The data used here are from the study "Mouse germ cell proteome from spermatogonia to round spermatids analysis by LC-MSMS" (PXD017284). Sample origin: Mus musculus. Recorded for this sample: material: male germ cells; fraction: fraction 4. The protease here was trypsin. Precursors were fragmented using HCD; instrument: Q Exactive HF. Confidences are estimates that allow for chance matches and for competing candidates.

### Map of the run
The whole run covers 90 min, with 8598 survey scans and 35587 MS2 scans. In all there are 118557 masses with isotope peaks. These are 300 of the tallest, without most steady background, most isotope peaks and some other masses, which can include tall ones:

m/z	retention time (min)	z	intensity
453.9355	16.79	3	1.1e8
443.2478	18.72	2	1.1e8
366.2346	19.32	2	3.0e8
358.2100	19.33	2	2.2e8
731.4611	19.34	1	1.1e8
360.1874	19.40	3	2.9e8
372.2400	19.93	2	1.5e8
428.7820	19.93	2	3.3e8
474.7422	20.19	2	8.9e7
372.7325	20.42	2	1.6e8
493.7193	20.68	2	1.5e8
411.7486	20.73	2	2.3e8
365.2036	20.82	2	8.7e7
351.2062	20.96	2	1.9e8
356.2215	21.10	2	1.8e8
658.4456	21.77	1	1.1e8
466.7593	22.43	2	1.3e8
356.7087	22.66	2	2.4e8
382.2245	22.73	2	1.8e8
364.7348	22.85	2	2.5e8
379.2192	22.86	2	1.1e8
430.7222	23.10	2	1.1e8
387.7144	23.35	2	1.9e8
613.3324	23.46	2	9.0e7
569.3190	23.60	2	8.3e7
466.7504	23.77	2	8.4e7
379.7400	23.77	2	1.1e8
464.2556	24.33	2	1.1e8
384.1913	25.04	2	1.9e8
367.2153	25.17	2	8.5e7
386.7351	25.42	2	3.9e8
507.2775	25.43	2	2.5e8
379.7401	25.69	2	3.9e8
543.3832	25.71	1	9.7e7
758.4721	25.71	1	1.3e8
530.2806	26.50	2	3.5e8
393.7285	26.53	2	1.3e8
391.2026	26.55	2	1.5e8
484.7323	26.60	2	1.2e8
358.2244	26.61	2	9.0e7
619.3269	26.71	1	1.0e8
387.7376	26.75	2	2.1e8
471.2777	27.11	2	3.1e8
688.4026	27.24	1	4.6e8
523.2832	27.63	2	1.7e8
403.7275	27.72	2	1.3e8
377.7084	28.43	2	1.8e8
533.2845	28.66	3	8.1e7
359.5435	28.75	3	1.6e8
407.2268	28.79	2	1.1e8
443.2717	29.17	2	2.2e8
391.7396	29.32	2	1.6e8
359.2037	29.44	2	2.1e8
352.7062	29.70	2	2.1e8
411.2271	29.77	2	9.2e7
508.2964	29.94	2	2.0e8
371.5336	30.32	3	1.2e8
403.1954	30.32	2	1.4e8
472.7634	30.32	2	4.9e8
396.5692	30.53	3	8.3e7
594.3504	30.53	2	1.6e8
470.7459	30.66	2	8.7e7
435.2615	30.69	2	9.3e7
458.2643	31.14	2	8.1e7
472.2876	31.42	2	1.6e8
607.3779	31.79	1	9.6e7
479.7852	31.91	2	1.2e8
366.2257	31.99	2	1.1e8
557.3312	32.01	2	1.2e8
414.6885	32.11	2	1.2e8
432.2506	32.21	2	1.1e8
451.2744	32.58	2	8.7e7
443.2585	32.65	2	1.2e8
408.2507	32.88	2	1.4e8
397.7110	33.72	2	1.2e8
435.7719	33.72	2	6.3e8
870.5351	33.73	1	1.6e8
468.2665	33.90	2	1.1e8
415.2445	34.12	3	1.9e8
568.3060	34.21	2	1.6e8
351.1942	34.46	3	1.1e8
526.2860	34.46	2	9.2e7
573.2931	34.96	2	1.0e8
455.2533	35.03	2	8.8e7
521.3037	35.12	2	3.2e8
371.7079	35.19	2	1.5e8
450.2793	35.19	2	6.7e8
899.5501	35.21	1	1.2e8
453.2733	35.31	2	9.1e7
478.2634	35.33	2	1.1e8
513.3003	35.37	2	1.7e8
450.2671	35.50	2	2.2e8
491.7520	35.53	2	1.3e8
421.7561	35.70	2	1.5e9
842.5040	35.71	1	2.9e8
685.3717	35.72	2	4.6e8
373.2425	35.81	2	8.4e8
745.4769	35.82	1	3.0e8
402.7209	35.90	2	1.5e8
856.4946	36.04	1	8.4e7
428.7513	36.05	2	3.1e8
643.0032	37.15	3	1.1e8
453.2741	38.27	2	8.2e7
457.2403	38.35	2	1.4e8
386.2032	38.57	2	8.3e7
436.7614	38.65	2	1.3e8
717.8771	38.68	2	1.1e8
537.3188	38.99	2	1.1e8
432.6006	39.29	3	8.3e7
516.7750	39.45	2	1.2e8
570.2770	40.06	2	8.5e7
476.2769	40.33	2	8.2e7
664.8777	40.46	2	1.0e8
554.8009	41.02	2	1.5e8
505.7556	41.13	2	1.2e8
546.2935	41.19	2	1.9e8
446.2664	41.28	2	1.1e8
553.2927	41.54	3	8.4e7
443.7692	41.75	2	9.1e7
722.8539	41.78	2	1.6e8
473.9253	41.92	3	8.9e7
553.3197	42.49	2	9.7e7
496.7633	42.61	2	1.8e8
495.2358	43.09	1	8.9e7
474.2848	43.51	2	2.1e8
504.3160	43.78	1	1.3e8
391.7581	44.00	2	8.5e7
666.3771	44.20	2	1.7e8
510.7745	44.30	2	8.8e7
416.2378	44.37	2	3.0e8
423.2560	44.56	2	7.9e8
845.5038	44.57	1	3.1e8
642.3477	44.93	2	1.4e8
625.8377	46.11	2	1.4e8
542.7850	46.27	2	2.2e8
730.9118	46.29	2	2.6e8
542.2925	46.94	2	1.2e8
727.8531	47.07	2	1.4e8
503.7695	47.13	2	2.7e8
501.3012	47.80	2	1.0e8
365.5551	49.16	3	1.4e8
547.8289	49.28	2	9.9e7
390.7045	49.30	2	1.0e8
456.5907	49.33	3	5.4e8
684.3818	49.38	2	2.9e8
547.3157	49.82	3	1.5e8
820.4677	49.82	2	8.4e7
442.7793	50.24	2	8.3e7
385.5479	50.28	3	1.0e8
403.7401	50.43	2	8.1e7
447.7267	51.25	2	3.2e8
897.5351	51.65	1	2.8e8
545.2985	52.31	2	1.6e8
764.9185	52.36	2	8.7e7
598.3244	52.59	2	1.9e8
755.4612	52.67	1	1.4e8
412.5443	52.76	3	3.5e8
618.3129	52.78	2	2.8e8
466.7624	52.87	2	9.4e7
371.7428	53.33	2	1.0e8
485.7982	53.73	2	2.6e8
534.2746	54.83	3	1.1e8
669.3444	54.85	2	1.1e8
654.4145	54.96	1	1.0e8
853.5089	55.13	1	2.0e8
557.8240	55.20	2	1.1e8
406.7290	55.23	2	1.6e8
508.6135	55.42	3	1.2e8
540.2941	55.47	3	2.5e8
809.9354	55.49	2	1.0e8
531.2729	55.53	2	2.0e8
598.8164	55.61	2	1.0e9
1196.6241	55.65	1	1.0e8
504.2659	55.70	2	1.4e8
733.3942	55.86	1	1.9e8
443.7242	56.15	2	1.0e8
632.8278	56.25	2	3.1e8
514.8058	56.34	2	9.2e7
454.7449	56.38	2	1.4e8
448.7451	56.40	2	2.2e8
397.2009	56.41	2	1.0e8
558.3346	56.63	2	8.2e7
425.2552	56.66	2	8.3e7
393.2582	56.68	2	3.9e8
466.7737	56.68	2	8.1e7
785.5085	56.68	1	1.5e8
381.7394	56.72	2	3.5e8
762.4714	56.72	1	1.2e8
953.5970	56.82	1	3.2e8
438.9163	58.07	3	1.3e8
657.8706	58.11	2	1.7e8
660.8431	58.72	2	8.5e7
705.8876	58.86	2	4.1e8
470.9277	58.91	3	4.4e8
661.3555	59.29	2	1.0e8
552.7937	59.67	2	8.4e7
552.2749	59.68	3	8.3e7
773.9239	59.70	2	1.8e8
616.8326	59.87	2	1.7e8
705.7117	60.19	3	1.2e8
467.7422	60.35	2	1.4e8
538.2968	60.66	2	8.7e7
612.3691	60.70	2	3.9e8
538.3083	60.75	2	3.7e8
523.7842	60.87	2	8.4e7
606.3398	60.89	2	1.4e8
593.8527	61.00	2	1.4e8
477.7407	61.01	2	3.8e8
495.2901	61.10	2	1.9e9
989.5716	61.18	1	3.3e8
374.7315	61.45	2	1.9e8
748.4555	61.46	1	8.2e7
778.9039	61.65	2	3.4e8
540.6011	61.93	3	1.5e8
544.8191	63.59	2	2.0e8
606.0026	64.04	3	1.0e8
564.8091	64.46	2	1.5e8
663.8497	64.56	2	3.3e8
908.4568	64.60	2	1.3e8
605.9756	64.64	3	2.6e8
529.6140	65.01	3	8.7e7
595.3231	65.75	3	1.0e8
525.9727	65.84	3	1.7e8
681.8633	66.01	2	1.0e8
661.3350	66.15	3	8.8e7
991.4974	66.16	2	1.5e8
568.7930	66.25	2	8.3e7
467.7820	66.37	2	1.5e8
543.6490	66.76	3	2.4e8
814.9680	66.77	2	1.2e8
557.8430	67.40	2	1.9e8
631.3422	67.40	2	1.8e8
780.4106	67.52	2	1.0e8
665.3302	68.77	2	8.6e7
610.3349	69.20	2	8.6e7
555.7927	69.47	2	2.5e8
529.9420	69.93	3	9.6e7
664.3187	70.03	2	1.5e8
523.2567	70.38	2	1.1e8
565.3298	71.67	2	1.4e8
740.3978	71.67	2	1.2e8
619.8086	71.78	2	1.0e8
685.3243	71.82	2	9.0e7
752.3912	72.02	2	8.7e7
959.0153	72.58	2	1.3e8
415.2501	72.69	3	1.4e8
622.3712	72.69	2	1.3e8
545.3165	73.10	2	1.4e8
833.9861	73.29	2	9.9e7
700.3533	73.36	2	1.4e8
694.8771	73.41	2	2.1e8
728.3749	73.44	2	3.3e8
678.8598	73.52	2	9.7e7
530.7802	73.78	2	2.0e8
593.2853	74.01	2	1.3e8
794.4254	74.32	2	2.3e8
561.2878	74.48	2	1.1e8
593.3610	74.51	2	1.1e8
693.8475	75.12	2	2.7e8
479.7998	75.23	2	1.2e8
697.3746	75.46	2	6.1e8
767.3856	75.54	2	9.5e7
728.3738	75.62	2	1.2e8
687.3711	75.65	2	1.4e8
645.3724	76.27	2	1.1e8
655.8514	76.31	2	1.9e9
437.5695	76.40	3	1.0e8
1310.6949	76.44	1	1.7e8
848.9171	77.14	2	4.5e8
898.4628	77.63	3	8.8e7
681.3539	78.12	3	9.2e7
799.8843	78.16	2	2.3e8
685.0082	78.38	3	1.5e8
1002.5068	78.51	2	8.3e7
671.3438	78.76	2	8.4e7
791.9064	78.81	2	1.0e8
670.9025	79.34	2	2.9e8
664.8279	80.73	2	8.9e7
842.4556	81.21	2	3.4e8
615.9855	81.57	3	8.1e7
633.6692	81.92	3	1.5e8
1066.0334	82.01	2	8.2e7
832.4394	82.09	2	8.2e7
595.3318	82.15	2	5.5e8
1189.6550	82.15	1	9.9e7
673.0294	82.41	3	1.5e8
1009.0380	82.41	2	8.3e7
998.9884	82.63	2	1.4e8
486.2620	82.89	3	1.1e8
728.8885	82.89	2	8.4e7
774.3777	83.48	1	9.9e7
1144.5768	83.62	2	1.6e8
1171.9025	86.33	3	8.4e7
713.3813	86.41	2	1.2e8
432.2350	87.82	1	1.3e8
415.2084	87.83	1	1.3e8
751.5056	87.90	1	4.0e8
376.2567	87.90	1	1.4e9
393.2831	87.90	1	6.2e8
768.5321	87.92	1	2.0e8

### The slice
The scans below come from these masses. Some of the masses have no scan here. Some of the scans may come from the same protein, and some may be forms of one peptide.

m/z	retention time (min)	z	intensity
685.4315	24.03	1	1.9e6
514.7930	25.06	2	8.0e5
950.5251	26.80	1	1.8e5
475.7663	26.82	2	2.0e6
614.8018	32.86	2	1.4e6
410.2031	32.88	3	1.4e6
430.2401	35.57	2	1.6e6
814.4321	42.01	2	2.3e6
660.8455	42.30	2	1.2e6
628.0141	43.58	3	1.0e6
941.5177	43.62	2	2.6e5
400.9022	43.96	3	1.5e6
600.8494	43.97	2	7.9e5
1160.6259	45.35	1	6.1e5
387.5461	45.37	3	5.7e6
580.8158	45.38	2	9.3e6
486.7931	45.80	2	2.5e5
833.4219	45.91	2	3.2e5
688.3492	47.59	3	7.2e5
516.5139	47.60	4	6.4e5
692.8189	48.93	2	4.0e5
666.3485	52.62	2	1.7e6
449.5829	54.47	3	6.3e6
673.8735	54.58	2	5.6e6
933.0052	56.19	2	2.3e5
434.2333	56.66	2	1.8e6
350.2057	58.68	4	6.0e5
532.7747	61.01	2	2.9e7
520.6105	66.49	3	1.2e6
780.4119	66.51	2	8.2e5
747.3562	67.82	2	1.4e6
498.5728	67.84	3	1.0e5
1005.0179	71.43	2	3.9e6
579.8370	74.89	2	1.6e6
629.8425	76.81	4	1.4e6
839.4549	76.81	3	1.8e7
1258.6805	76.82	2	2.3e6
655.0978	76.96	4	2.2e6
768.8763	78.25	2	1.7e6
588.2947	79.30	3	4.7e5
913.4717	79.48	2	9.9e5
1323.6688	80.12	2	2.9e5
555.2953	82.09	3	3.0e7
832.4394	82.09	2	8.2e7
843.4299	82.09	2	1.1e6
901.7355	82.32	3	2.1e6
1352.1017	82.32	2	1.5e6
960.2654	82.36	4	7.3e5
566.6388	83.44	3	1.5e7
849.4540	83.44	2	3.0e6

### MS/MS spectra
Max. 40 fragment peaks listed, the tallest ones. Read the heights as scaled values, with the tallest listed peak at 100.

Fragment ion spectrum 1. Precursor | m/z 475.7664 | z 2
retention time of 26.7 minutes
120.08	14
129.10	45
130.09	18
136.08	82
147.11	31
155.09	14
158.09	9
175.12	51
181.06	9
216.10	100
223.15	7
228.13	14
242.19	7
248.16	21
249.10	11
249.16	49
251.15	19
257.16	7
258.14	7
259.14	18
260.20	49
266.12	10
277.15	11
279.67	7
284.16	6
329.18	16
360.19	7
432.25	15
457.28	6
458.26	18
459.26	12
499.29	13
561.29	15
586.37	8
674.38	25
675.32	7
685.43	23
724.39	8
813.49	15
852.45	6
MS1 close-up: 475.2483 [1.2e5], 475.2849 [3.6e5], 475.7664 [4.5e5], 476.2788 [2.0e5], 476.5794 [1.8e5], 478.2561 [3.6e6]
Peptide: LYLAQNTK 98%
Interpreted peaks:
136.08 → immonium Y
249.16 → a2
129.10 → y1-H2O
147.11 → y1
674.38 → y6
248.16 → y2
259.14 → b2-H2O
130.09 → y1-NH3
329.18 → y6-NH3^2
561.29 → y5
277.15 → b2

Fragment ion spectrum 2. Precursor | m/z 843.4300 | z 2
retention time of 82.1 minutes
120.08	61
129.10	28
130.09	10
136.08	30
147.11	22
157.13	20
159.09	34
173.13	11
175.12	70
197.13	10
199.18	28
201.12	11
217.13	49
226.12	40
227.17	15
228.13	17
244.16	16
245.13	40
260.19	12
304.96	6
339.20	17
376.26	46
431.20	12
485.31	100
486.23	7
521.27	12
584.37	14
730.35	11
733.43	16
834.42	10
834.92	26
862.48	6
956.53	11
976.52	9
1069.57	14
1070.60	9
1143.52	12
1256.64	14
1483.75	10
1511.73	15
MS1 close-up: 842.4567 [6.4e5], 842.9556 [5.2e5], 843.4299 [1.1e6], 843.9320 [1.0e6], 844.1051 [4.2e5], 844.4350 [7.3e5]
Peptide: LLNNAFEELVAFQR and a sodium ion in place of a proton (+21.982 Da), position not fixed by the fragments 40%
Interpreted peaks:
175.12 → y1
120.08 → immonium F
199.18 → a2
834.92 → precursor-NH3^2
733.43 → y6
227.17 → b2
1511.73 → b13
1143.52 → y9-NH3
521.27 → y4
730.35 → y12^2
834.42 → precursor-H2O^2
1483.75 → a13
862.48 → y7

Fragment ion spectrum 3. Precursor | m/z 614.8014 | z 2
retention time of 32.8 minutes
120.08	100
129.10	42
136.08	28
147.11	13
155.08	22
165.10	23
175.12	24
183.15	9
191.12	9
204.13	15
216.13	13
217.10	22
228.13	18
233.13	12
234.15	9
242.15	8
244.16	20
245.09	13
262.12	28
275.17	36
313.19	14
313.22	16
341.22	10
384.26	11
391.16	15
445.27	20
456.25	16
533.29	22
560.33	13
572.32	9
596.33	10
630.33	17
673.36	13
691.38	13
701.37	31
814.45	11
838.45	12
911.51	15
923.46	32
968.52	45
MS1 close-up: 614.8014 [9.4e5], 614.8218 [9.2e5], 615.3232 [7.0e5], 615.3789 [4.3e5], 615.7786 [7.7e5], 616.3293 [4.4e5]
Peptide: FNEFMTSKPK 99%
Interpreted peaks:
120.08 → immonium F
129.10 → y1-H2O
262.12 → b2
244.16 → y2
391.16 → b3
691.38 → y6
147.11 → y1
560.33 → y5
245.09 → b2-NH3
673.36 → y6-H2O
838.45 → y7
Another precursor seems to contribute: YPGPLAQQAQR [z=2] - y1 175.12, y5 630.33, y6 701.37, y7 814.45, y9 968.52

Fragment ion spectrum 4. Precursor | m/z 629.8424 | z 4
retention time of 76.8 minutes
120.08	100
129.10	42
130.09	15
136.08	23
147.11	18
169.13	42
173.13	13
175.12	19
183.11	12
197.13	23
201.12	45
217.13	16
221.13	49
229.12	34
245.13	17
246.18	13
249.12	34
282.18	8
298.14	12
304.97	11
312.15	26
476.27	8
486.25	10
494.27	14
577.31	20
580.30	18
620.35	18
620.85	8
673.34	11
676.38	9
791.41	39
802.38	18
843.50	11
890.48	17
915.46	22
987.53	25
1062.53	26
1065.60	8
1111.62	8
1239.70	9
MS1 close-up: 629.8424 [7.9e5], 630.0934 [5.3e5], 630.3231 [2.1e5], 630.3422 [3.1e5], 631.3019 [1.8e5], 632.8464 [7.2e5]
Peptide: VETGVLKPGMVVTFAPVN[+0.9840]VTTEVK 99%
Interpreted peaks:
120.08 → immonium F
221.13 → internal TF-CO
201.12 → a2
129.10 → y1-H2O
169.13 → internal PV-CO
791.41 → y7
229.12 → b2
249.12 → internal TF
312.15 → b3-H2O
987.53 → y9
197.13 → internal PV
577.31 → y5
147.11 → y1
890.48 → y8
130.09 → y1-NH3
494.27 → y9^2
246.18 → y2
486.25 → b5
676.38 → y6
476.27 → y4
1065.60 → y20^2
1111.62 → b11

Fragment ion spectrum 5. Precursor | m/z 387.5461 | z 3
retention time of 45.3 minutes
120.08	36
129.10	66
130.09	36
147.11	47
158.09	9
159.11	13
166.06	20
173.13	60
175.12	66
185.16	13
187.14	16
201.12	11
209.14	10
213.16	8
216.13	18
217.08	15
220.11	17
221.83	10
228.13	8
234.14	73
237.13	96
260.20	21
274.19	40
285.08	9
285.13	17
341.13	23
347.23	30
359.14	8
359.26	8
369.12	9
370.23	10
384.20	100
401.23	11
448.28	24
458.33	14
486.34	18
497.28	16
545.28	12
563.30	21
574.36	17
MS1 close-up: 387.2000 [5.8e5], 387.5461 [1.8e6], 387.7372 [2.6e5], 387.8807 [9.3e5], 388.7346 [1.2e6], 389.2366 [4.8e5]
Peptide: VHFITDTLSK 99%
Interpreted peaks:
384.20 → b3
237.13 → b2
234.14 → y2
129.10 → y1-H2O
173.13 → internal LS-CO
147.11 → y1
120.08 → immonium F
130.09 → y1-NH3
347.23 → y3
448.28 → y4
563.30 → y5
216.13 → y2-H2O
285.13 → internal HF
497.28 → b4
217.08 → internal TD
201.12 → internal LS
209.14 → a2

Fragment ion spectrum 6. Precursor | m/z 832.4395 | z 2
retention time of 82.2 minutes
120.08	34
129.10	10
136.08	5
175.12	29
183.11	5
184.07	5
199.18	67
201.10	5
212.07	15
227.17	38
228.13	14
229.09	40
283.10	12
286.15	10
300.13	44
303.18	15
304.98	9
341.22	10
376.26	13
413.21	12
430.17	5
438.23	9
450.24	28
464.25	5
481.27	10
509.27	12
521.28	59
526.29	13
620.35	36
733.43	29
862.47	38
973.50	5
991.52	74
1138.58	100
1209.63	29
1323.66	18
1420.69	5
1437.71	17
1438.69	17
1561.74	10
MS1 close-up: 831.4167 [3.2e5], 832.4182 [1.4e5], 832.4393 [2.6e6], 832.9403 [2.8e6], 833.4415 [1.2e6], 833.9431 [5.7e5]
Peptide: LLNNAFEELVAFQR 99%
Interpreted peaks:
1138.58 → y9
991.52 → y8
199.18 → a2
521.28 → y4
300.13 → internal NNA
229.09 → internal NN
862.47 → y7
227.17 → b2
620.35 → y5
120.08 → immonium F
1209.63 → y10
733.43 → y6
175.12 → y1
450.24 → y3
1323.66 → y11
1437.71 → y12
303.18 → y2
228.13 → internal LN
526.29 → b5
413.21 → internal LNNA
509.27 → b5-NH3
341.22 → b3
286.15 → y2-NH3
438.23 → b4-NH3
973.50 → y8-H2O
1420.69 → y12-NH3
201.10 → internal NN-CO

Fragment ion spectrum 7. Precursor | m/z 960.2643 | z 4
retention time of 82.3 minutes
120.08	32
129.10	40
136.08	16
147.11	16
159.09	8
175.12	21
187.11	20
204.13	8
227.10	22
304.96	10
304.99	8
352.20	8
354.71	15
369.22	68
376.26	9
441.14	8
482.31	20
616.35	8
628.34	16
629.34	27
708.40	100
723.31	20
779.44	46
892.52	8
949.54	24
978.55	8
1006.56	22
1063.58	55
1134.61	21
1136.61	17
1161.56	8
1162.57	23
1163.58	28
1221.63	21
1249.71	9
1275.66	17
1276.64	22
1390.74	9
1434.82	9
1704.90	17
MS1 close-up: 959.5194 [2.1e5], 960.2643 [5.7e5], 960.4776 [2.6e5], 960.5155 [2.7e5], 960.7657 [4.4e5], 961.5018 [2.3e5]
Peptide: KPGILGDSPLGTLQAGAQPSNSLLGELSAGGGLAPELPPR with an M+2 precursor 85%
Interpreted peaks:
708.40 → y6
369.22 → y3
1063.58 → y11
779.44 → y7
949.54 → y9
227.10 → internal PE
1006.56 → y10
1221.63 → y26-NH3^2
175.12 → y1
1134.61 → y12
482.31 → y4
1704.90 → b18
1136.61 → b12
354.71 → y6^2
1249.71 → b13
352.20 → y3-NH3
978.55 → b10
892.52 → y8
616.35 → b13-H2O^2

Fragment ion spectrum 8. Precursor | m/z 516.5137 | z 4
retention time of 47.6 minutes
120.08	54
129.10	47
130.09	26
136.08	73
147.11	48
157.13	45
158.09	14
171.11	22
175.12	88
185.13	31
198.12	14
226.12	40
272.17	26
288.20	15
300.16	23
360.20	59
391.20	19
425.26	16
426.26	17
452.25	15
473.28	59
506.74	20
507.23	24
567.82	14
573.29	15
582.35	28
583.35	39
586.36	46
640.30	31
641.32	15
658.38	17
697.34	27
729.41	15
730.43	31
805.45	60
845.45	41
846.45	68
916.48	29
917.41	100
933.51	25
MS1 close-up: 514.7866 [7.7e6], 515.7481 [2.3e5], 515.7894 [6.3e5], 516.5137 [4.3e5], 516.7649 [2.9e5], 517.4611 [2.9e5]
Peptide: GATLSHHN[+0.9840]IVNNSMLIGQR 40% / GATLSHHNIVN[+0.9840]NSMLIGQR 35% / GATLSHHNIVNN[+0.9840]SMLIGQR 5%
Interpreted peaks under the best match:
175.12 → y1
473.28 → y4
360.20 → y3
586.36 → y5
573.29 → b11^2
158.09 → y1-NH3

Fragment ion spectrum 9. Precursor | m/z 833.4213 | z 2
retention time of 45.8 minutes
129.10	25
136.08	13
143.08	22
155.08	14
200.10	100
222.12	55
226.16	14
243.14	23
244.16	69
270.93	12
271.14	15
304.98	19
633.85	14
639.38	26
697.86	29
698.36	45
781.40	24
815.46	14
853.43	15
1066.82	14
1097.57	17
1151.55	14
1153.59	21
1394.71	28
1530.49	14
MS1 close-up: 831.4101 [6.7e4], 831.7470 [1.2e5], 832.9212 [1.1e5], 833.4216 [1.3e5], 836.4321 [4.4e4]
Peptide: AAGAPGSGPC[+57.0215]LSPLGQPK with an M+1 precursor 90%
Interpreted peaks:
200.10 → b3
244.16 → y2
698.36 → y14^2 iso1
697.86 → y14^2
1394.71 → y14
639.38 → y6
129.10 → y1-H2O
243.14 → a4
143.08 → b2
1153.59 → y11
271.14 → b4
155.08 → internal PG

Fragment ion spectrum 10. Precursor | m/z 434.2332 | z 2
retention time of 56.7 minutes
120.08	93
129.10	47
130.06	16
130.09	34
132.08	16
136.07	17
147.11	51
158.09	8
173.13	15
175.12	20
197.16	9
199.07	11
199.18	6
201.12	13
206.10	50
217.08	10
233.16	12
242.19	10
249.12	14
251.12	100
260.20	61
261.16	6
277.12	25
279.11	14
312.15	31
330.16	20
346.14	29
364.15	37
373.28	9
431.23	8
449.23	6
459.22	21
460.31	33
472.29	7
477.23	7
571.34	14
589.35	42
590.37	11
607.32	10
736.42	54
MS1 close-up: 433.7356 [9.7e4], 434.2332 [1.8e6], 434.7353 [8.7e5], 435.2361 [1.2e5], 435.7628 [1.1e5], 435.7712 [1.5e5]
Peptide: MFESILK 99%
Interpreted peaks:
251.12 → a2
120.08 → immonium F
260.20 → y2
736.42 → y6
147.11 → y1
129.10 → y1-H2O
589.35 → y5
364.15 → internal FES
130.09 → y1-NH3
460.31 → y4
312.15 → internal ESI-H2O
346.14 → internal FES-H2O
277.12 → internal FE
330.16 → internal ESI
173.13 → internal SI-CO
249.12 → internal FE-CO
279.11 → b2
571.34 → y5-H2O
201.12 → internal SI
199.07 → internal ES-H2O
242.19 → y2-H2O
217.08 → internal ES
373.28 → y3
477.23 → internal FESI

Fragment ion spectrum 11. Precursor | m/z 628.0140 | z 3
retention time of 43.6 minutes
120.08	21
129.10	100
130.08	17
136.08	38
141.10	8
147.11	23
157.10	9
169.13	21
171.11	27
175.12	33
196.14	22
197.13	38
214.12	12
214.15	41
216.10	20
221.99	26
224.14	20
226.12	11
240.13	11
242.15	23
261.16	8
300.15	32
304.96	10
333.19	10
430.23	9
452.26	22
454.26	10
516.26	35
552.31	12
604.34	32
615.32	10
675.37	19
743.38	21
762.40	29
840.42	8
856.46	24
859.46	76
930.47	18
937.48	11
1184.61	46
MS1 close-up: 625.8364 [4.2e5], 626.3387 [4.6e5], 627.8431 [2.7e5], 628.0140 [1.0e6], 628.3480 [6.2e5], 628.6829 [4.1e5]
Peptide: QLLSQKPVEPSASAIASR 90%
Interpreted peaks:
859.46 → y9
1184.61 → y12
214.15 → a2
175.12 → y1
604.34 → y6
762.40 → y8
242.15 → b2
224.14 → b2-H2O
675.37 → y7
552.31 → b5-H2O
454.26 → internal KPVE
333.19 → y3
430.23 → y9^2

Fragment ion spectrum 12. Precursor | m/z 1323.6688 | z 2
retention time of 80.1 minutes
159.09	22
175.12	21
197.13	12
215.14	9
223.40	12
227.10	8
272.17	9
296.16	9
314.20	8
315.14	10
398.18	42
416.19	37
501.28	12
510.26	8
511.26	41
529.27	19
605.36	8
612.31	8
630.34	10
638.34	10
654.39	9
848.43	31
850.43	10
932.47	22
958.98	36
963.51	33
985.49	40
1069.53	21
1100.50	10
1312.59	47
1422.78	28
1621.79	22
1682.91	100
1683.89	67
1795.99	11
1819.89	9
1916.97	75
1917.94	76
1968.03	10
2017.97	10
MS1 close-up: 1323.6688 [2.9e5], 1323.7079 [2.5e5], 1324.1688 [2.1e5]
Peptide: AGWTIVTPPTPVIPDDHPLWMSSK with an M+1 precursor 90%
Interpreted peaks:
1312.59 → y11
398.18 → b4-H2O
511.26 → b5-H2O
985.49 → y8
416.19 → b4
958.98 → y17^2
848.43 → y7
1621.79 → y14
159.09 → immonium W
529.27 → b5
501.28 → a5
197.13 → internal PV
2017.97 → y18
315.14 → b3
1100.50 → y9
215.14 → internal TI
296.16 → internal TPP
1819.89 → y16
314.20 → internal TIV
605.36 → internal PPTPVI

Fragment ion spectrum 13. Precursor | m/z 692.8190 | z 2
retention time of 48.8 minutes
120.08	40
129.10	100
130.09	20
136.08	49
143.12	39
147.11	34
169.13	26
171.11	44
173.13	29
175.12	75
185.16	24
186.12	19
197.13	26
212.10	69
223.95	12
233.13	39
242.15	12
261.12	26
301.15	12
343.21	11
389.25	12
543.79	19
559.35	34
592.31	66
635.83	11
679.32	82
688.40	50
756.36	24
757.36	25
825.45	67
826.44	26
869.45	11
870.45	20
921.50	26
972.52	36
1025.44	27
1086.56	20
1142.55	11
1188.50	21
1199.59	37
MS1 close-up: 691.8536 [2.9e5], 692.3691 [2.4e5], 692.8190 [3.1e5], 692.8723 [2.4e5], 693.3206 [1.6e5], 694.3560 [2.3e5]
Peptide: VPYC[+57.0215]SVPC[+57.0215]FQK 90%
Interpreted peaks:
129.10 → y1-H2O
679.32 → y5
136.08 → immonium Y
120.08 → immonium F
147.11 → y1
1025.44 → y8
197.13 → b2
169.13 → a2
1188.50 → y9
130.09 → y1-NH3

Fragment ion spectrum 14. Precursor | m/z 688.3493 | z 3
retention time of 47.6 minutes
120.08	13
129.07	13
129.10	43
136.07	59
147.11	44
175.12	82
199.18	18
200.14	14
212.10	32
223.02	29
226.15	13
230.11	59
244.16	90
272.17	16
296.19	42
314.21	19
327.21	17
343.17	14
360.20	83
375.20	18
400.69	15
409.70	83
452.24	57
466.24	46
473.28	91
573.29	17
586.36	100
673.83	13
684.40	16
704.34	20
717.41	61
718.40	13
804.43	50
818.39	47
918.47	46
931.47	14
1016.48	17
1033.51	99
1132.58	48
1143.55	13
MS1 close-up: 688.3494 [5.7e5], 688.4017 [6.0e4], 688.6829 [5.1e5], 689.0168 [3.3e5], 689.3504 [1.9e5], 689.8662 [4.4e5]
Peptide: GATLSHHNIVN[+0.9840]NSMLIGQR 98%
Interpreted peaks:
586.36 → y5
1033.51 → y9
473.28 → y4
409.70 → b8^2
360.20 → y3
175.12 → y1
717.41 → y6
230.11 → b3
804.43 → y7
1132.58 → y10
818.39 → b8
918.47 → y8
466.24 → b9^2
212.10 → b3-H2O
704.34 → b7
573.29 → b11^2
1016.48 → y9-NH3
400.69 → b8-H2O^2
343.17 → y3-NH3
931.47 → b9
129.07 → b2

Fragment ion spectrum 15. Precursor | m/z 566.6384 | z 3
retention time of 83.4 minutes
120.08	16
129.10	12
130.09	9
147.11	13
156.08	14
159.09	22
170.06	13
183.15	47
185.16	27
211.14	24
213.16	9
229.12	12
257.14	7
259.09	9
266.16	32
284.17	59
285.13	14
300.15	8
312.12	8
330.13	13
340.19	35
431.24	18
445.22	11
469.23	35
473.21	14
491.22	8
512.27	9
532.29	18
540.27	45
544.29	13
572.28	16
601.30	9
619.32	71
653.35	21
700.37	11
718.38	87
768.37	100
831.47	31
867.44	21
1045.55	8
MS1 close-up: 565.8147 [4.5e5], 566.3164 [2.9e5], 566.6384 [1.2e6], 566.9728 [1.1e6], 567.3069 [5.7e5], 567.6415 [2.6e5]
Peptide: PLEEALDVIVSTFHK 99%
Interpreted peaks:
768.37 → b7
718.38 → y6
619.32 → y5
284.17 → y2
183.15 → a2
540.27 → b5
469.23 → b4
340.19 → b3
266.16 → y2-H2O
831.47 → y7
185.16 → internal VI-CO
211.14 → b2
867.44 → b8
653.35 → b6
431.24 → y3
532.29 → y4
120.08 → immonium F
285.13 → internal FH
473.21 → internal STFH
330.13 → internal EEA
147.11 → y1
129.10 → y1-H2O
229.12 → internal LD
700.37 → y6-H2O
213.16 → internal VI
512.27 → a5
601.30 → y5-H2O
130.09 → y1-NH3
259.09 → internal EE
312.12 → internal EEA-H2O
1045.55 → y9
300.15 → internal ALD
257.14 → internal FH-CO

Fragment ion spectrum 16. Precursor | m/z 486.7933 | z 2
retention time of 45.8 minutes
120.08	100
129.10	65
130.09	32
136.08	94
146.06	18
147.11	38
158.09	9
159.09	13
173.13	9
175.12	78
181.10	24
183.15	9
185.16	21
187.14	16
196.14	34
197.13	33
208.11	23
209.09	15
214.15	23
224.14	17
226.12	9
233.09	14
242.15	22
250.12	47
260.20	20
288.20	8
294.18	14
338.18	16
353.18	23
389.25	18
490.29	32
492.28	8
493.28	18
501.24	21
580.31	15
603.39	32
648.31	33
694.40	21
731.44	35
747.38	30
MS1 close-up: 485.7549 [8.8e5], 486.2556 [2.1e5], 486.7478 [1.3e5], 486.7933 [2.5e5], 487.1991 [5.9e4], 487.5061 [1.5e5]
Peptide: QLQLTTIR 99%
Interpreted peaks:
175.12 → y1
731.44 → y6
490.29 → y4
603.39 → y5
353.18 → b3-NH3
214.15 → a2
242.15 → b2
389.25 → y3
224.14 → b2-H2O
158.09 → y1-NH3
288.20 → y2

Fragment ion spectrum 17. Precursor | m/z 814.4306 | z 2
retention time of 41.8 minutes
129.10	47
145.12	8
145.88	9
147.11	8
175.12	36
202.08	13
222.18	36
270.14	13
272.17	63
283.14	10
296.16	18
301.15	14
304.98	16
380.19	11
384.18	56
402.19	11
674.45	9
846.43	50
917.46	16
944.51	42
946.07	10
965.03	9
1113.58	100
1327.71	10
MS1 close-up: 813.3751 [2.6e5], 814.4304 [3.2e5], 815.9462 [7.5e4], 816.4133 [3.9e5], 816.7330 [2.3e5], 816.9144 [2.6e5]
Peptide: NSVTLPVAPAQTSSQK 90%
Interpreted peaks:
1113.58 → y11
384.18 → b4-H2O
846.43 → y8
129.10 → y1-H2O
917.46 → y9
301.15 → b3
202.08 → b2
402.19 → b4
1327.71 → y13
283.14 → b3-H2O
147.11 → y1

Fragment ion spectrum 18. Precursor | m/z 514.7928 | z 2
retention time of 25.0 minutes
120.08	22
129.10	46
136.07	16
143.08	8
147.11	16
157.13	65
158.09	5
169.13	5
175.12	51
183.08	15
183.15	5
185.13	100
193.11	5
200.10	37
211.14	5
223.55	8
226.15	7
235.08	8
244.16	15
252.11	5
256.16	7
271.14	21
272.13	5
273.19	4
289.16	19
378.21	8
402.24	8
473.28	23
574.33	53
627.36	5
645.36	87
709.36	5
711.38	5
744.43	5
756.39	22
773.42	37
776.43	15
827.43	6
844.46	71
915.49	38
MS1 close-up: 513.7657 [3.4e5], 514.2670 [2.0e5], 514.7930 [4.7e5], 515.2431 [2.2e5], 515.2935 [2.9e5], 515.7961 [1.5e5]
Peptide: IAAQATALNR 99%
Interpreted peaks:
185.13 → b2
645.36 → y6
844.46 → y8
157.13 → a2
574.33 → y5
175.12 → y1
915.49 → y9
200.10 → internal AQ
773.42 → y7
473.28 → y4
756.39 → y7-NH3
271.14 → internal AAQ
289.16 → y2
143.08 → internal AA
402.24 → y3
378.21 → y7-H2O^2
256.16 → b3
827.43 → y8-NH3
272.13 → y2-NH3
627.36 → y6-H2O
158.09 → y1-NH3

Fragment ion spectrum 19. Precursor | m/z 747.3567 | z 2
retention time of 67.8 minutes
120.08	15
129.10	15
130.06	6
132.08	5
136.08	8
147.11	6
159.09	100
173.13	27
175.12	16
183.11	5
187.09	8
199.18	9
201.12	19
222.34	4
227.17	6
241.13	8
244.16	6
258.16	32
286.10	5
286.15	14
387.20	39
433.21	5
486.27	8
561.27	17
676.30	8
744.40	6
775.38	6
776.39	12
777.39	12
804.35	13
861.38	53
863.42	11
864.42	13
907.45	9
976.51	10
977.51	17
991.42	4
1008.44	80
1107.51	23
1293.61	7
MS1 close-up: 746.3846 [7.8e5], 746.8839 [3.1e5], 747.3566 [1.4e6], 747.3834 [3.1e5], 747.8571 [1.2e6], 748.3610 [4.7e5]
Peptide: SIWVFGGADQSGNR 99%
Interpreted peaks:
159.09 → immonium W
1008.44 → y10
861.38 → y9
387.20 → b3
258.16 → internal WV-CO
173.13 → a2
1107.51 → y11
201.12 → b2
561.27 → y5
175.12 → y1
120.08 → immonium F
286.15 → internal WV
804.35 → y8
486.27 → b4
676.30 → y6
183.11 → b2-H2O
433.21 → y4
991.42 → y10-NH3

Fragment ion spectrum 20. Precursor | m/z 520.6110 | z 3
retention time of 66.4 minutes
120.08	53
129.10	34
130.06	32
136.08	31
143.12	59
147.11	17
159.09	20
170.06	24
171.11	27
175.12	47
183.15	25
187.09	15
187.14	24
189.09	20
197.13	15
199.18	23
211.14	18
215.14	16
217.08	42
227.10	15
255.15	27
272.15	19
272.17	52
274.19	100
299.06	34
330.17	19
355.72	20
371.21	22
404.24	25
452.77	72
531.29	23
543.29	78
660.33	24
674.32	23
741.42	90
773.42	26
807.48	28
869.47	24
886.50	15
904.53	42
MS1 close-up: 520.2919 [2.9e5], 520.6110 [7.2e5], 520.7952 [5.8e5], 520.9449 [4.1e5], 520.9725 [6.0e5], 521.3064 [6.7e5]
Peptide: KTGFPEIIMPGDVR 99%
Interpreted peaks:
274.19 → y2
543.29 → y5
120.08 → immonium F
175.12 → y1
773.42 → b7
660.33 → b6
869.47 → b8-NH3
531.29 → b5
674.32 → y6
272.15 → y5^2
886.50 → b8

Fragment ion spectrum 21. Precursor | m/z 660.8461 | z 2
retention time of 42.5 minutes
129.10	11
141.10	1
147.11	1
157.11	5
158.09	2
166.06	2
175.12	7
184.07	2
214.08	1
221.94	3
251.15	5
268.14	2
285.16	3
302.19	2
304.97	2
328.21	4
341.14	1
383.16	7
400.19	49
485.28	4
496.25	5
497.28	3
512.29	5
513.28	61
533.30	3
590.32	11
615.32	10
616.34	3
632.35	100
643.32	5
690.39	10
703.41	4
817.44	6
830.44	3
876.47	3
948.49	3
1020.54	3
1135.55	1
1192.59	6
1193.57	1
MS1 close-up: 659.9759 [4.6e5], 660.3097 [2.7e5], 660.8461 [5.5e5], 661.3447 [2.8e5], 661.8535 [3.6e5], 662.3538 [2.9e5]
Peptide: no reliable match

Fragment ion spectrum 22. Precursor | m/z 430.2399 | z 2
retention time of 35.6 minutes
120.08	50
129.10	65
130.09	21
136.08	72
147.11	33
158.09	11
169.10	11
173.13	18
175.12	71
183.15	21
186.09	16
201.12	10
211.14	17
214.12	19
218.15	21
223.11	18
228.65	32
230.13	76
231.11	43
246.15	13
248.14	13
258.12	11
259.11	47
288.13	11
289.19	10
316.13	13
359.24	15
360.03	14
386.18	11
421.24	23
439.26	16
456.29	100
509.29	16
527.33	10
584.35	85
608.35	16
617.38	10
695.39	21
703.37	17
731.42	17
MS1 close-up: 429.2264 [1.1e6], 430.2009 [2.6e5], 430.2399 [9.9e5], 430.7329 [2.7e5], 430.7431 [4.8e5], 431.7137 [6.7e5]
Peptide: QFGAPLAR 99%
Interpreted peaks:
456.29 → y4
584.35 → y6
175.12 → y1
120.08 → immonium F
259.11 → b2-NH3
228.65 → y4^2
421.24 → precursor-H2O^2
183.15 → internal PL-CO
731.42 → y7
211.14 → internal PL
439.26 → y4-NH3
359.24 → y3
248.14 → a2
316.13 → b3-NH3
246.15 → y2
258.12 → b2-H2O
158.09 → y1-NH3
169.10 → internal AP
386.18 → b4-H2O
527.33 → y5

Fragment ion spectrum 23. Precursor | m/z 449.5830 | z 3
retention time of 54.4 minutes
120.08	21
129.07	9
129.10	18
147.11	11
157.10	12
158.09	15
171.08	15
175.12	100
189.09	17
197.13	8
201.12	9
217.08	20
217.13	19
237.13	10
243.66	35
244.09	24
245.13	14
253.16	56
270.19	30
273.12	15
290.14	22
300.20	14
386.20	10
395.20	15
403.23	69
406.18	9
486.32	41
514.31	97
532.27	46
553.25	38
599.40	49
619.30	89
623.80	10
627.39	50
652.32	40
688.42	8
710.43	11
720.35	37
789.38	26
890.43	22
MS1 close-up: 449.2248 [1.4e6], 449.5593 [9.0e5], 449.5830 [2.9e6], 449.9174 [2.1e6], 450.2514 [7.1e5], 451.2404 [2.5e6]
Peptide: IRPFLTSELDR 99%
Interpreted peaks:
175.12 → y1
514.31 → b4
619.30 → y5
403.23 → y3
253.16 → b2-NH3
627.39 → b5
599.40 → a5
532.27 → y4
486.32 → a4
720.35 → y6
270.19 → b2
290.14 → y2
120.08 → immonium F
217.08 → internal SE
217.13 → internal PF-CO
189.09 → internal TS
158.09 → y1-NH3
273.12 → y2-NH3
171.08 → internal TS-H2O
245.13 → internal PF
710.43 → b6-H2O
386.20 → y3-NH3

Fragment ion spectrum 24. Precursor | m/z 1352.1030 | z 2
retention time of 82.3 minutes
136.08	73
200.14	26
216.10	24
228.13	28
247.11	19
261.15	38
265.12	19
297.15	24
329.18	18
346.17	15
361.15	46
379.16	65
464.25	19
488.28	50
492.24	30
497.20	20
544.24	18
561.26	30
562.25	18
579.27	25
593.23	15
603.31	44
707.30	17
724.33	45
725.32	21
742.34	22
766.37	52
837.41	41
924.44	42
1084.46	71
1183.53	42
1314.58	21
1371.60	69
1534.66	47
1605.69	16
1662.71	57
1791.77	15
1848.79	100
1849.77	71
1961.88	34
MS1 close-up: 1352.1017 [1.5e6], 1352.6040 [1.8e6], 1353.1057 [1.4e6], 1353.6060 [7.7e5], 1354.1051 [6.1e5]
Peptide: YTNLSYIGEGAYGMVC[+57.0215]SAYDNLNK 99%
Interpreted peaks:
1848.79 → y17
136.08 → immonium Y
1084.46 → y9
1849.77 → b17-NH3
1371.60 → y12
379.16 → b3
1662.71 → y15
766.37 → y6
488.28 → y4
1534.66 → y13
361.15 → b3-H2O
724.33 → b6-H2O
603.31 → y5
924.44 → y8
1183.53 → y10
837.41 → y7
261.15 → y2
1961.88 → y18
561.26 → b5-H2O
492.24 → b4
228.13 → internal NL
200.14 → internal NL-CO
579.27 → b5
216.10 → internal TN
742.34 → b6
725.32 → b6-NH3
1314.58 → y11
247.11 → b2-H2O
464.25 → a4
265.12 → b2
562.25 → b5-NH3
329.18 → internal TNL
1605.69 → y14
1791.77 → y16

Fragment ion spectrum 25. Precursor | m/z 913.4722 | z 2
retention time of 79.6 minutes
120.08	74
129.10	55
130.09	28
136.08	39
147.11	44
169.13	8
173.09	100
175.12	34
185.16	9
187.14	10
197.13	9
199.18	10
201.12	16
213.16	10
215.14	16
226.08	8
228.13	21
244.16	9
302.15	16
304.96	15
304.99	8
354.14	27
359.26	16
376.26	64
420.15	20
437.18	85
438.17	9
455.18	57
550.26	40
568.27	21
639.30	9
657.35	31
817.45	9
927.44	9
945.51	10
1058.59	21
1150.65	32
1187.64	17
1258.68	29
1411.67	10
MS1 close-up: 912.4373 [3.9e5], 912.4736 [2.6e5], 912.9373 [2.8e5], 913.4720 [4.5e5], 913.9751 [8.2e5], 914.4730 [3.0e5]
Peptide: [-17.0265]-QNQTLAELQNNMVLVK 99%
Interpreted peaks:
437.18 → b4-H2O
455.18 → b4
129.10 → y1-H2O
147.11 → y1
550.26 → b5-H2O
1258.68 → y11
130.09 → y1-NH3
354.14 → b3
568.27 → b5
1058.59 → y9
1187.64 → y10
359.26 → y3
945.51 → y8
817.45 → y7
226.08 → b2

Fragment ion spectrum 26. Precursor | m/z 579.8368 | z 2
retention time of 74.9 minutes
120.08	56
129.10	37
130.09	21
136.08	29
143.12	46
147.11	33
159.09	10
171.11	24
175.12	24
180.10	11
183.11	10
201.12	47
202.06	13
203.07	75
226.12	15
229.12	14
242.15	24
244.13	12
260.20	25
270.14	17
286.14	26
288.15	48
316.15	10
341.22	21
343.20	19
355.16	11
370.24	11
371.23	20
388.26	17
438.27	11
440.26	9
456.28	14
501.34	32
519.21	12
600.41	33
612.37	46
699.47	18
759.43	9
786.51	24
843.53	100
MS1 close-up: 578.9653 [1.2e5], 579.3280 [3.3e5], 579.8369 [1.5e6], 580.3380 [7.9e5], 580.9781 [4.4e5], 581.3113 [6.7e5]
Peptide: SN[+0.9840]LGSVVLQLK 98%
Interpreted peaks:
843.53 → y8
203.07 → b2
288.15 → a3
201.12 → internal N[+0.9840]L-CO
143.12 → internal LG-CO
129.10 → y1-H2O
600.41 → y5
147.11 → y1
501.34 → y4
286.14 → internal N[+0.9840]LG
260.20 → y2
171.11 → internal LG
786.51 → y7
242.15 → internal LQ
130.09 → y1-NH3
341.22 → internal VLQ
371.23 → y3-NH3
343.20 → internal GSVV
699.47 → y6
388.26 → y3
226.12 → internal GSV-H2O
229.12 → internal N[+0.9840]L
244.13 → internal GSV
355.16 → b4-H2O
370.24 → y3-H2O
316.15 → b3

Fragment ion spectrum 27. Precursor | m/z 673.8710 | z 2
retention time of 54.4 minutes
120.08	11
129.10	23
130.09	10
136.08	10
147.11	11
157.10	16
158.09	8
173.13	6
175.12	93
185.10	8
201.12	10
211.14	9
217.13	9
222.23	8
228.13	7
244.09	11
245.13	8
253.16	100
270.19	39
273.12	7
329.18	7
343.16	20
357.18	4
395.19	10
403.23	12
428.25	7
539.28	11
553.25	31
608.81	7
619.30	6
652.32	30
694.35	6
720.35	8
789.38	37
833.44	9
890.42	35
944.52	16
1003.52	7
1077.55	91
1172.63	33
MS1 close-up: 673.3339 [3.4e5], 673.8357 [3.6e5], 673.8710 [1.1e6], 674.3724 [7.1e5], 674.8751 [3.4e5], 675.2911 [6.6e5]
The same neutral mass as scan 23, at another charge and at about the same time. Recurring here: that scan's b2, y1, y3, y5 and y6.
Peptide: IRPFLTSELDR 99%
Interpreted peaks:
253.16 → b2-NH3
175.12 → y1
1077.55 → y9
270.19 → b2
1172.63 → b10
944.52 → b8
403.23 → y3
120.08 → immonium F
539.28 → y9^2
833.44 → y7
217.13 → internal PF-CO
720.35 → y6
158.09 → y1-NH3
245.13 → internal PF
273.12 → y2-NH3
608.81 → y10-NH3^2
619.30 → y5

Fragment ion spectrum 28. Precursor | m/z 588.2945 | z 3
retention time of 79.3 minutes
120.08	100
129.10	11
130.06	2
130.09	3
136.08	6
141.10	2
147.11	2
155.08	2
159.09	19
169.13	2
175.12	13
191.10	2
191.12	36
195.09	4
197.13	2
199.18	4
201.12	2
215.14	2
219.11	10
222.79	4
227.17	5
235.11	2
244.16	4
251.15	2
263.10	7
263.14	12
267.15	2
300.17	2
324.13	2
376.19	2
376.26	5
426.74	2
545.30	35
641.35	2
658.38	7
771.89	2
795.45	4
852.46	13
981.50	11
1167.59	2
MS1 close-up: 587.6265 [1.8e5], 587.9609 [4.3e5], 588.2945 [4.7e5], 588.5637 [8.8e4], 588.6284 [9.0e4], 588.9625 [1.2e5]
Peptide: AFFDLWEGHIPSSVR with an M+2 precursor 99%
Interpreted peaks:
120.08 → immonium F
191.12 → a2
545.30 → y5
159.09 → immonium W
852.46 → y8
175.12 → y1
981.50 → y9
219.11 → b2
263.10 → internal FD
658.38 → y6
195.09 → internal GH
795.45 → y7
324.13 → internal EGH
235.11 → internal FD-CO
771.89 → y13^2
1167.59 → y10
251.15 → internal HI
376.19 → internal FDL
300.17 → internal LW
426.74 → y8^2

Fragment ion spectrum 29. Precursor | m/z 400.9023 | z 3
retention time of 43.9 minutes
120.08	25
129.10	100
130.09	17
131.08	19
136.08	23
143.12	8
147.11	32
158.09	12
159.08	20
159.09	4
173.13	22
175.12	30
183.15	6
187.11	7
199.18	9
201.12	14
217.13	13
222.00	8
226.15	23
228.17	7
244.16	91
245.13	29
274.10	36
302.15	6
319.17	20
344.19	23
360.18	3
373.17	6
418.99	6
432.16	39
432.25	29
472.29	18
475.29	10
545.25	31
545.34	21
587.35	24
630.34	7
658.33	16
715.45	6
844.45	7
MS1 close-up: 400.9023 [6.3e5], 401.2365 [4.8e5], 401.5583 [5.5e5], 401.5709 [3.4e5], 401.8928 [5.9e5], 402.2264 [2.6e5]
Peptide: LSADVKPFVPK 99%
Interpreted peaks:
129.10 → y1-H2O
244.16 → y2
274.10 → internal SAD
147.11 → y1
120.08 → immonium F
587.35 → y5
344.19 → internal PFV
226.15 → y2-H2O
173.13 → a2
472.29 → y4-H2O
130.09 → y1-NH3
201.12 → b2
715.45 → y6
373.17 → internal SADV
Another precursor seems to contribute: RC[+57.0215]DIIIISGR [z=3] - y1 175.12, y3 319.17, b3 432.16, y4 432.25, b4 545.25, y5 545.34, b5 658.33

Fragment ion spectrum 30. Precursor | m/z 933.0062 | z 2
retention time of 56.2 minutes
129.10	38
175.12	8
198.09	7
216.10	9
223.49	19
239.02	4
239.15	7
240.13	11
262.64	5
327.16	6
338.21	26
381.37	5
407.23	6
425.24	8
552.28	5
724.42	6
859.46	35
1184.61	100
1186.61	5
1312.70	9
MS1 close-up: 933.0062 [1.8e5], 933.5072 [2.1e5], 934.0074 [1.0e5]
Relative to scan 11, this peptide measures about 17.02 Da lighter. Shared peaks include that scan's y1, y9 and y12.
Peptide: [-17.0265]-QLLSQKPVEPSASAIASR 90%
Interpreted peaks:
1184.61 → y12
859.46 → y9
338.21 → b3
216.10 → internal SQ
1312.70 → y13
425.24 → b4
175.12 → y1
198.09 → internal SQ-H2O
407.23 → b4-H2O

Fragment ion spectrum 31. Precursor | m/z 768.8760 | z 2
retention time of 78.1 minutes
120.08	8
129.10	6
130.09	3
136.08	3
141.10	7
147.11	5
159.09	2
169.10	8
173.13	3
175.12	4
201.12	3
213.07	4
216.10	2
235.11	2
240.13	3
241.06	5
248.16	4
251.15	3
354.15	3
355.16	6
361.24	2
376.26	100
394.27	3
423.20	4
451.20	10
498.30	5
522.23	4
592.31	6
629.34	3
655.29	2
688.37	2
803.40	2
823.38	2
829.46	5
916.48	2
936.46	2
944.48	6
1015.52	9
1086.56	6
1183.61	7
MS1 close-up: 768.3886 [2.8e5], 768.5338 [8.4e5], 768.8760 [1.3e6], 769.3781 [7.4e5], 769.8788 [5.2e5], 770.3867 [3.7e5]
Peptide: C[+39.9949]PLPAADSLMHLTK 75%
Interpreted peaks:
451.20 → b4
1015.52 → y9
1183.61 → y11
592.31 → y11^2
129.10 → y1-H2O
944.48 → y8
355.16 → internal PAAD
1086.56 → y10
829.46 → y7
147.11 → y1
498.30 → y4
241.06 → b2
213.07 → a2
423.20 → a4
248.16 → y2
522.23 → b5
354.15 → b3
240.13 → internal PAA
130.09 → y1-NH3
629.34 → y5
361.24 → y3
688.37 → y13-H2O^2

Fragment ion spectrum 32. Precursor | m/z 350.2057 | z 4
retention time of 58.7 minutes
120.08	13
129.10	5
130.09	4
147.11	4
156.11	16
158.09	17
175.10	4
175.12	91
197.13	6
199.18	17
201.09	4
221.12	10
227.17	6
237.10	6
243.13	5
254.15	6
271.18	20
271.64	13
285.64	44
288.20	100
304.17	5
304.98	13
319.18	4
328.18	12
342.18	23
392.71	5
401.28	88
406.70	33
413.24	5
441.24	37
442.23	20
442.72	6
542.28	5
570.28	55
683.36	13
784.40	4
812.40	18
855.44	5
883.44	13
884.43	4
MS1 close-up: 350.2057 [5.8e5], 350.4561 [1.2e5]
Peptide: RFHELEAIILR with an M+1 precursor 99%
Interpreted peaks:
288.20 → y2
175.12 → y1
401.28 → y3
570.28 → b4
285.64 → b4^2
441.24 → b3
406.70 → b6^2
342.18 → b5^2
271.18 → y2-NH3
442.23 → b7^2
812.40 → b6
199.18 → internal II-CO
158.09 → y1-NH3
120.08 → immonium F
683.36 → b5
883.44 → b7
221.12 → b3^2
227.17 → internal II
243.13 → internal EL
413.24 → a3
304.17 → b2
542.28 → a4
855.44 → a7
784.40 → a6
201.09 → internal EA

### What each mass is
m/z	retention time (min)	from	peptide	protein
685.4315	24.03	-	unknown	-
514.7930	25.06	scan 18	IAAQATALNR	Raver1
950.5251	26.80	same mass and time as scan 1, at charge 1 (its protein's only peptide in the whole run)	LYLAQNTK	Armc9 (rests on one peptide)
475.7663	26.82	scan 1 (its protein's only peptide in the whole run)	LYLAQNTK	Armc9 (rests on one peptide)
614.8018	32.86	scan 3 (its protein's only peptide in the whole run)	FNEFMTSKPK	Fnbp1 (rests on one peptide)
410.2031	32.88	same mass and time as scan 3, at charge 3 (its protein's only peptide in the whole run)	FNEFMTSKPK	Fnbp1 (rests on one peptide)
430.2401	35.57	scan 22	QFGAPLAR	Acad8
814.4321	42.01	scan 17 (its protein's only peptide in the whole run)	NSVTLPVAPAQTSSQK	Chek2 (rests on one peptide)
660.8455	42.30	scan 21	unknown	-
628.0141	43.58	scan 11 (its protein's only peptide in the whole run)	QLLSQKPVEPSASAIASR	Trerf1 (rests on one peptide)
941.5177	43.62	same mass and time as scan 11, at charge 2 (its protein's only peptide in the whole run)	QLLSQKPVEPSASAIASR	Trerf1 (rests on one peptide)
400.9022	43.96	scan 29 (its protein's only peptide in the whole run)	LSADVKPFVPK	Secisbp2 (rests on one peptide)
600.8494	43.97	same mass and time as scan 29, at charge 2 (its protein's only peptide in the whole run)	LSADVKPFVPK	Secisbp2 (rests on one peptide)
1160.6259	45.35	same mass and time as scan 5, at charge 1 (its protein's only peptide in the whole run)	VHFITDTLSK	Polb (rests on one peptide)
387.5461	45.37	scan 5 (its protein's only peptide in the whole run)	VHFITDTLSK	Polb (rests on one peptide)
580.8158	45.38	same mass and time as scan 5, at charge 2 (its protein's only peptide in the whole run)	VHFITDTLSK	Polb (rests on one peptide)
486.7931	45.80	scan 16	QLQLTTIR	Pgap1
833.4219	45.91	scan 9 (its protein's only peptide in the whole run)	AAGAPGSGPC[+57.0215]LSPLGQPK with an M+1 precursor	Garem2 (rests on one peptide)
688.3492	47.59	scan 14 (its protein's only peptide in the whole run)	GATLSHHNIVN[+0.9840]NSMLIGQR	Acsf2 (rests on one peptide)
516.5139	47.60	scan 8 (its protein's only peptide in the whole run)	GATLSHHN[+0.9840]IVNNSMLIGQR (site uncertain)	Acsf2 (rests on one peptide)
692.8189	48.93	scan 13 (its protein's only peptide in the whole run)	VPYC[+57.0215]SVPC[+57.0215]FQK	Znhit3 (rests on one peptide)
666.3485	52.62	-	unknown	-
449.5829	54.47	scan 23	IRPFLTSELDR	Kif20a
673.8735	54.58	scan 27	IRPFLTSELDR	Kif20a
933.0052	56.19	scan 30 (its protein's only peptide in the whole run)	[-17.0265]-QLLSQKPVEPSASAIASR	Trerf1 (rests on one peptide)
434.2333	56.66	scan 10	MFESILK	Abcc4
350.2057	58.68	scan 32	RFHELEAIILR with an M+1 precursor	Cxxc1
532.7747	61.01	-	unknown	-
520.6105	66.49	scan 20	KTGFPEIIMPGDVR	Dock1
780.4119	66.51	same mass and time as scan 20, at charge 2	KTGFPEIIMPGDVR	Dock1
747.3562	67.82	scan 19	SIWVFGGADQSGNR	Rabepk
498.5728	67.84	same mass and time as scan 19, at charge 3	SIWVFGGADQSGNR	Rabepk
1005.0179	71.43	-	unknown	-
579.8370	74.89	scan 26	SN[+0.9840]LGSVVLQLK	Dhx15
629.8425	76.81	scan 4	VETGVLKPGMVVTFAPVN[+0.9840]VTTEVK	Eef1a1
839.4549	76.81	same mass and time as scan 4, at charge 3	VETGVLKPGMVVTFAPVN[+0.9840]VTTEVK	Eef1a1
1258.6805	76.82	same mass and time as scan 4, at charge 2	VETGVLKPGMVVTFAPVN[+0.9840]VTTEVK	Eef1a1
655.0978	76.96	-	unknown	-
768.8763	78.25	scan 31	C[+39.9949]PLPAADSLMHLTK (uncertain)	Cdc40, if the peptide is right
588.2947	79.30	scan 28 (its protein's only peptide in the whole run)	AFFDLWEGHIPSSVR with an M+2 precursor	Armc9 (rests on one peptide)
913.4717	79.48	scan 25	[-17.0265]-QNQTLAELQNNMVLVK	Kif20a
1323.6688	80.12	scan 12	AGWTIVTPPTPVIPDDHPLWMSSK with an M+1 precursor	Gatm
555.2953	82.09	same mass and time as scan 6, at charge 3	LLNNAFEELVAFQR	Mcm3
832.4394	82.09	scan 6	LLNNAFEELVAFQR	Mcm3
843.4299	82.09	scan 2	LLNNAFEELVAFQR and a sodium ion in place of a proton (+21.982 Da), position not fixed by the fragments (only a guess)	Mcm3, if the peptide is right
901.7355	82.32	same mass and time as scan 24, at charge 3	YTNLSYIGEGAYGMVC[+57.0215]SAYDNLNK	Mapk1
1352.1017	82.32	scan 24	YTNLSYIGEGAYGMVC[+57.0215]SAYDNLNK	Mapk1
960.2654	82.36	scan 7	KPGILGDSPLGTLQAGAQPSNSLLGELSAGGGLAPELPPR with an M+2 precursor	Raver1
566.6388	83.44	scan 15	PLEEALDVIVSTFHK	S100a4
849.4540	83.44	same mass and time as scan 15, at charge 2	PLEEALDVIVSTFHK	S100a4

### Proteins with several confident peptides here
- Scans 1 and 28: 2 peptides of LisH domain-containing protein ARMC9 (Armc9, Q9D2I5). These scans cover residues 74-88 and 407-414 of its 817 residues.
- Scans 7 and 18: 2 peptides of Ribonucleoprotein PTB-binding 1 (Raver1, Q9CW46). These scans cover residues 311-320 and 398-437 of its 748 residues.
- Scans 23, 25 and 27: 2 peptides of Kinesin-like protein KIF20A (Kif20a, P97329). These scans cover residues 70-80 and 783-798 of its 887 residues.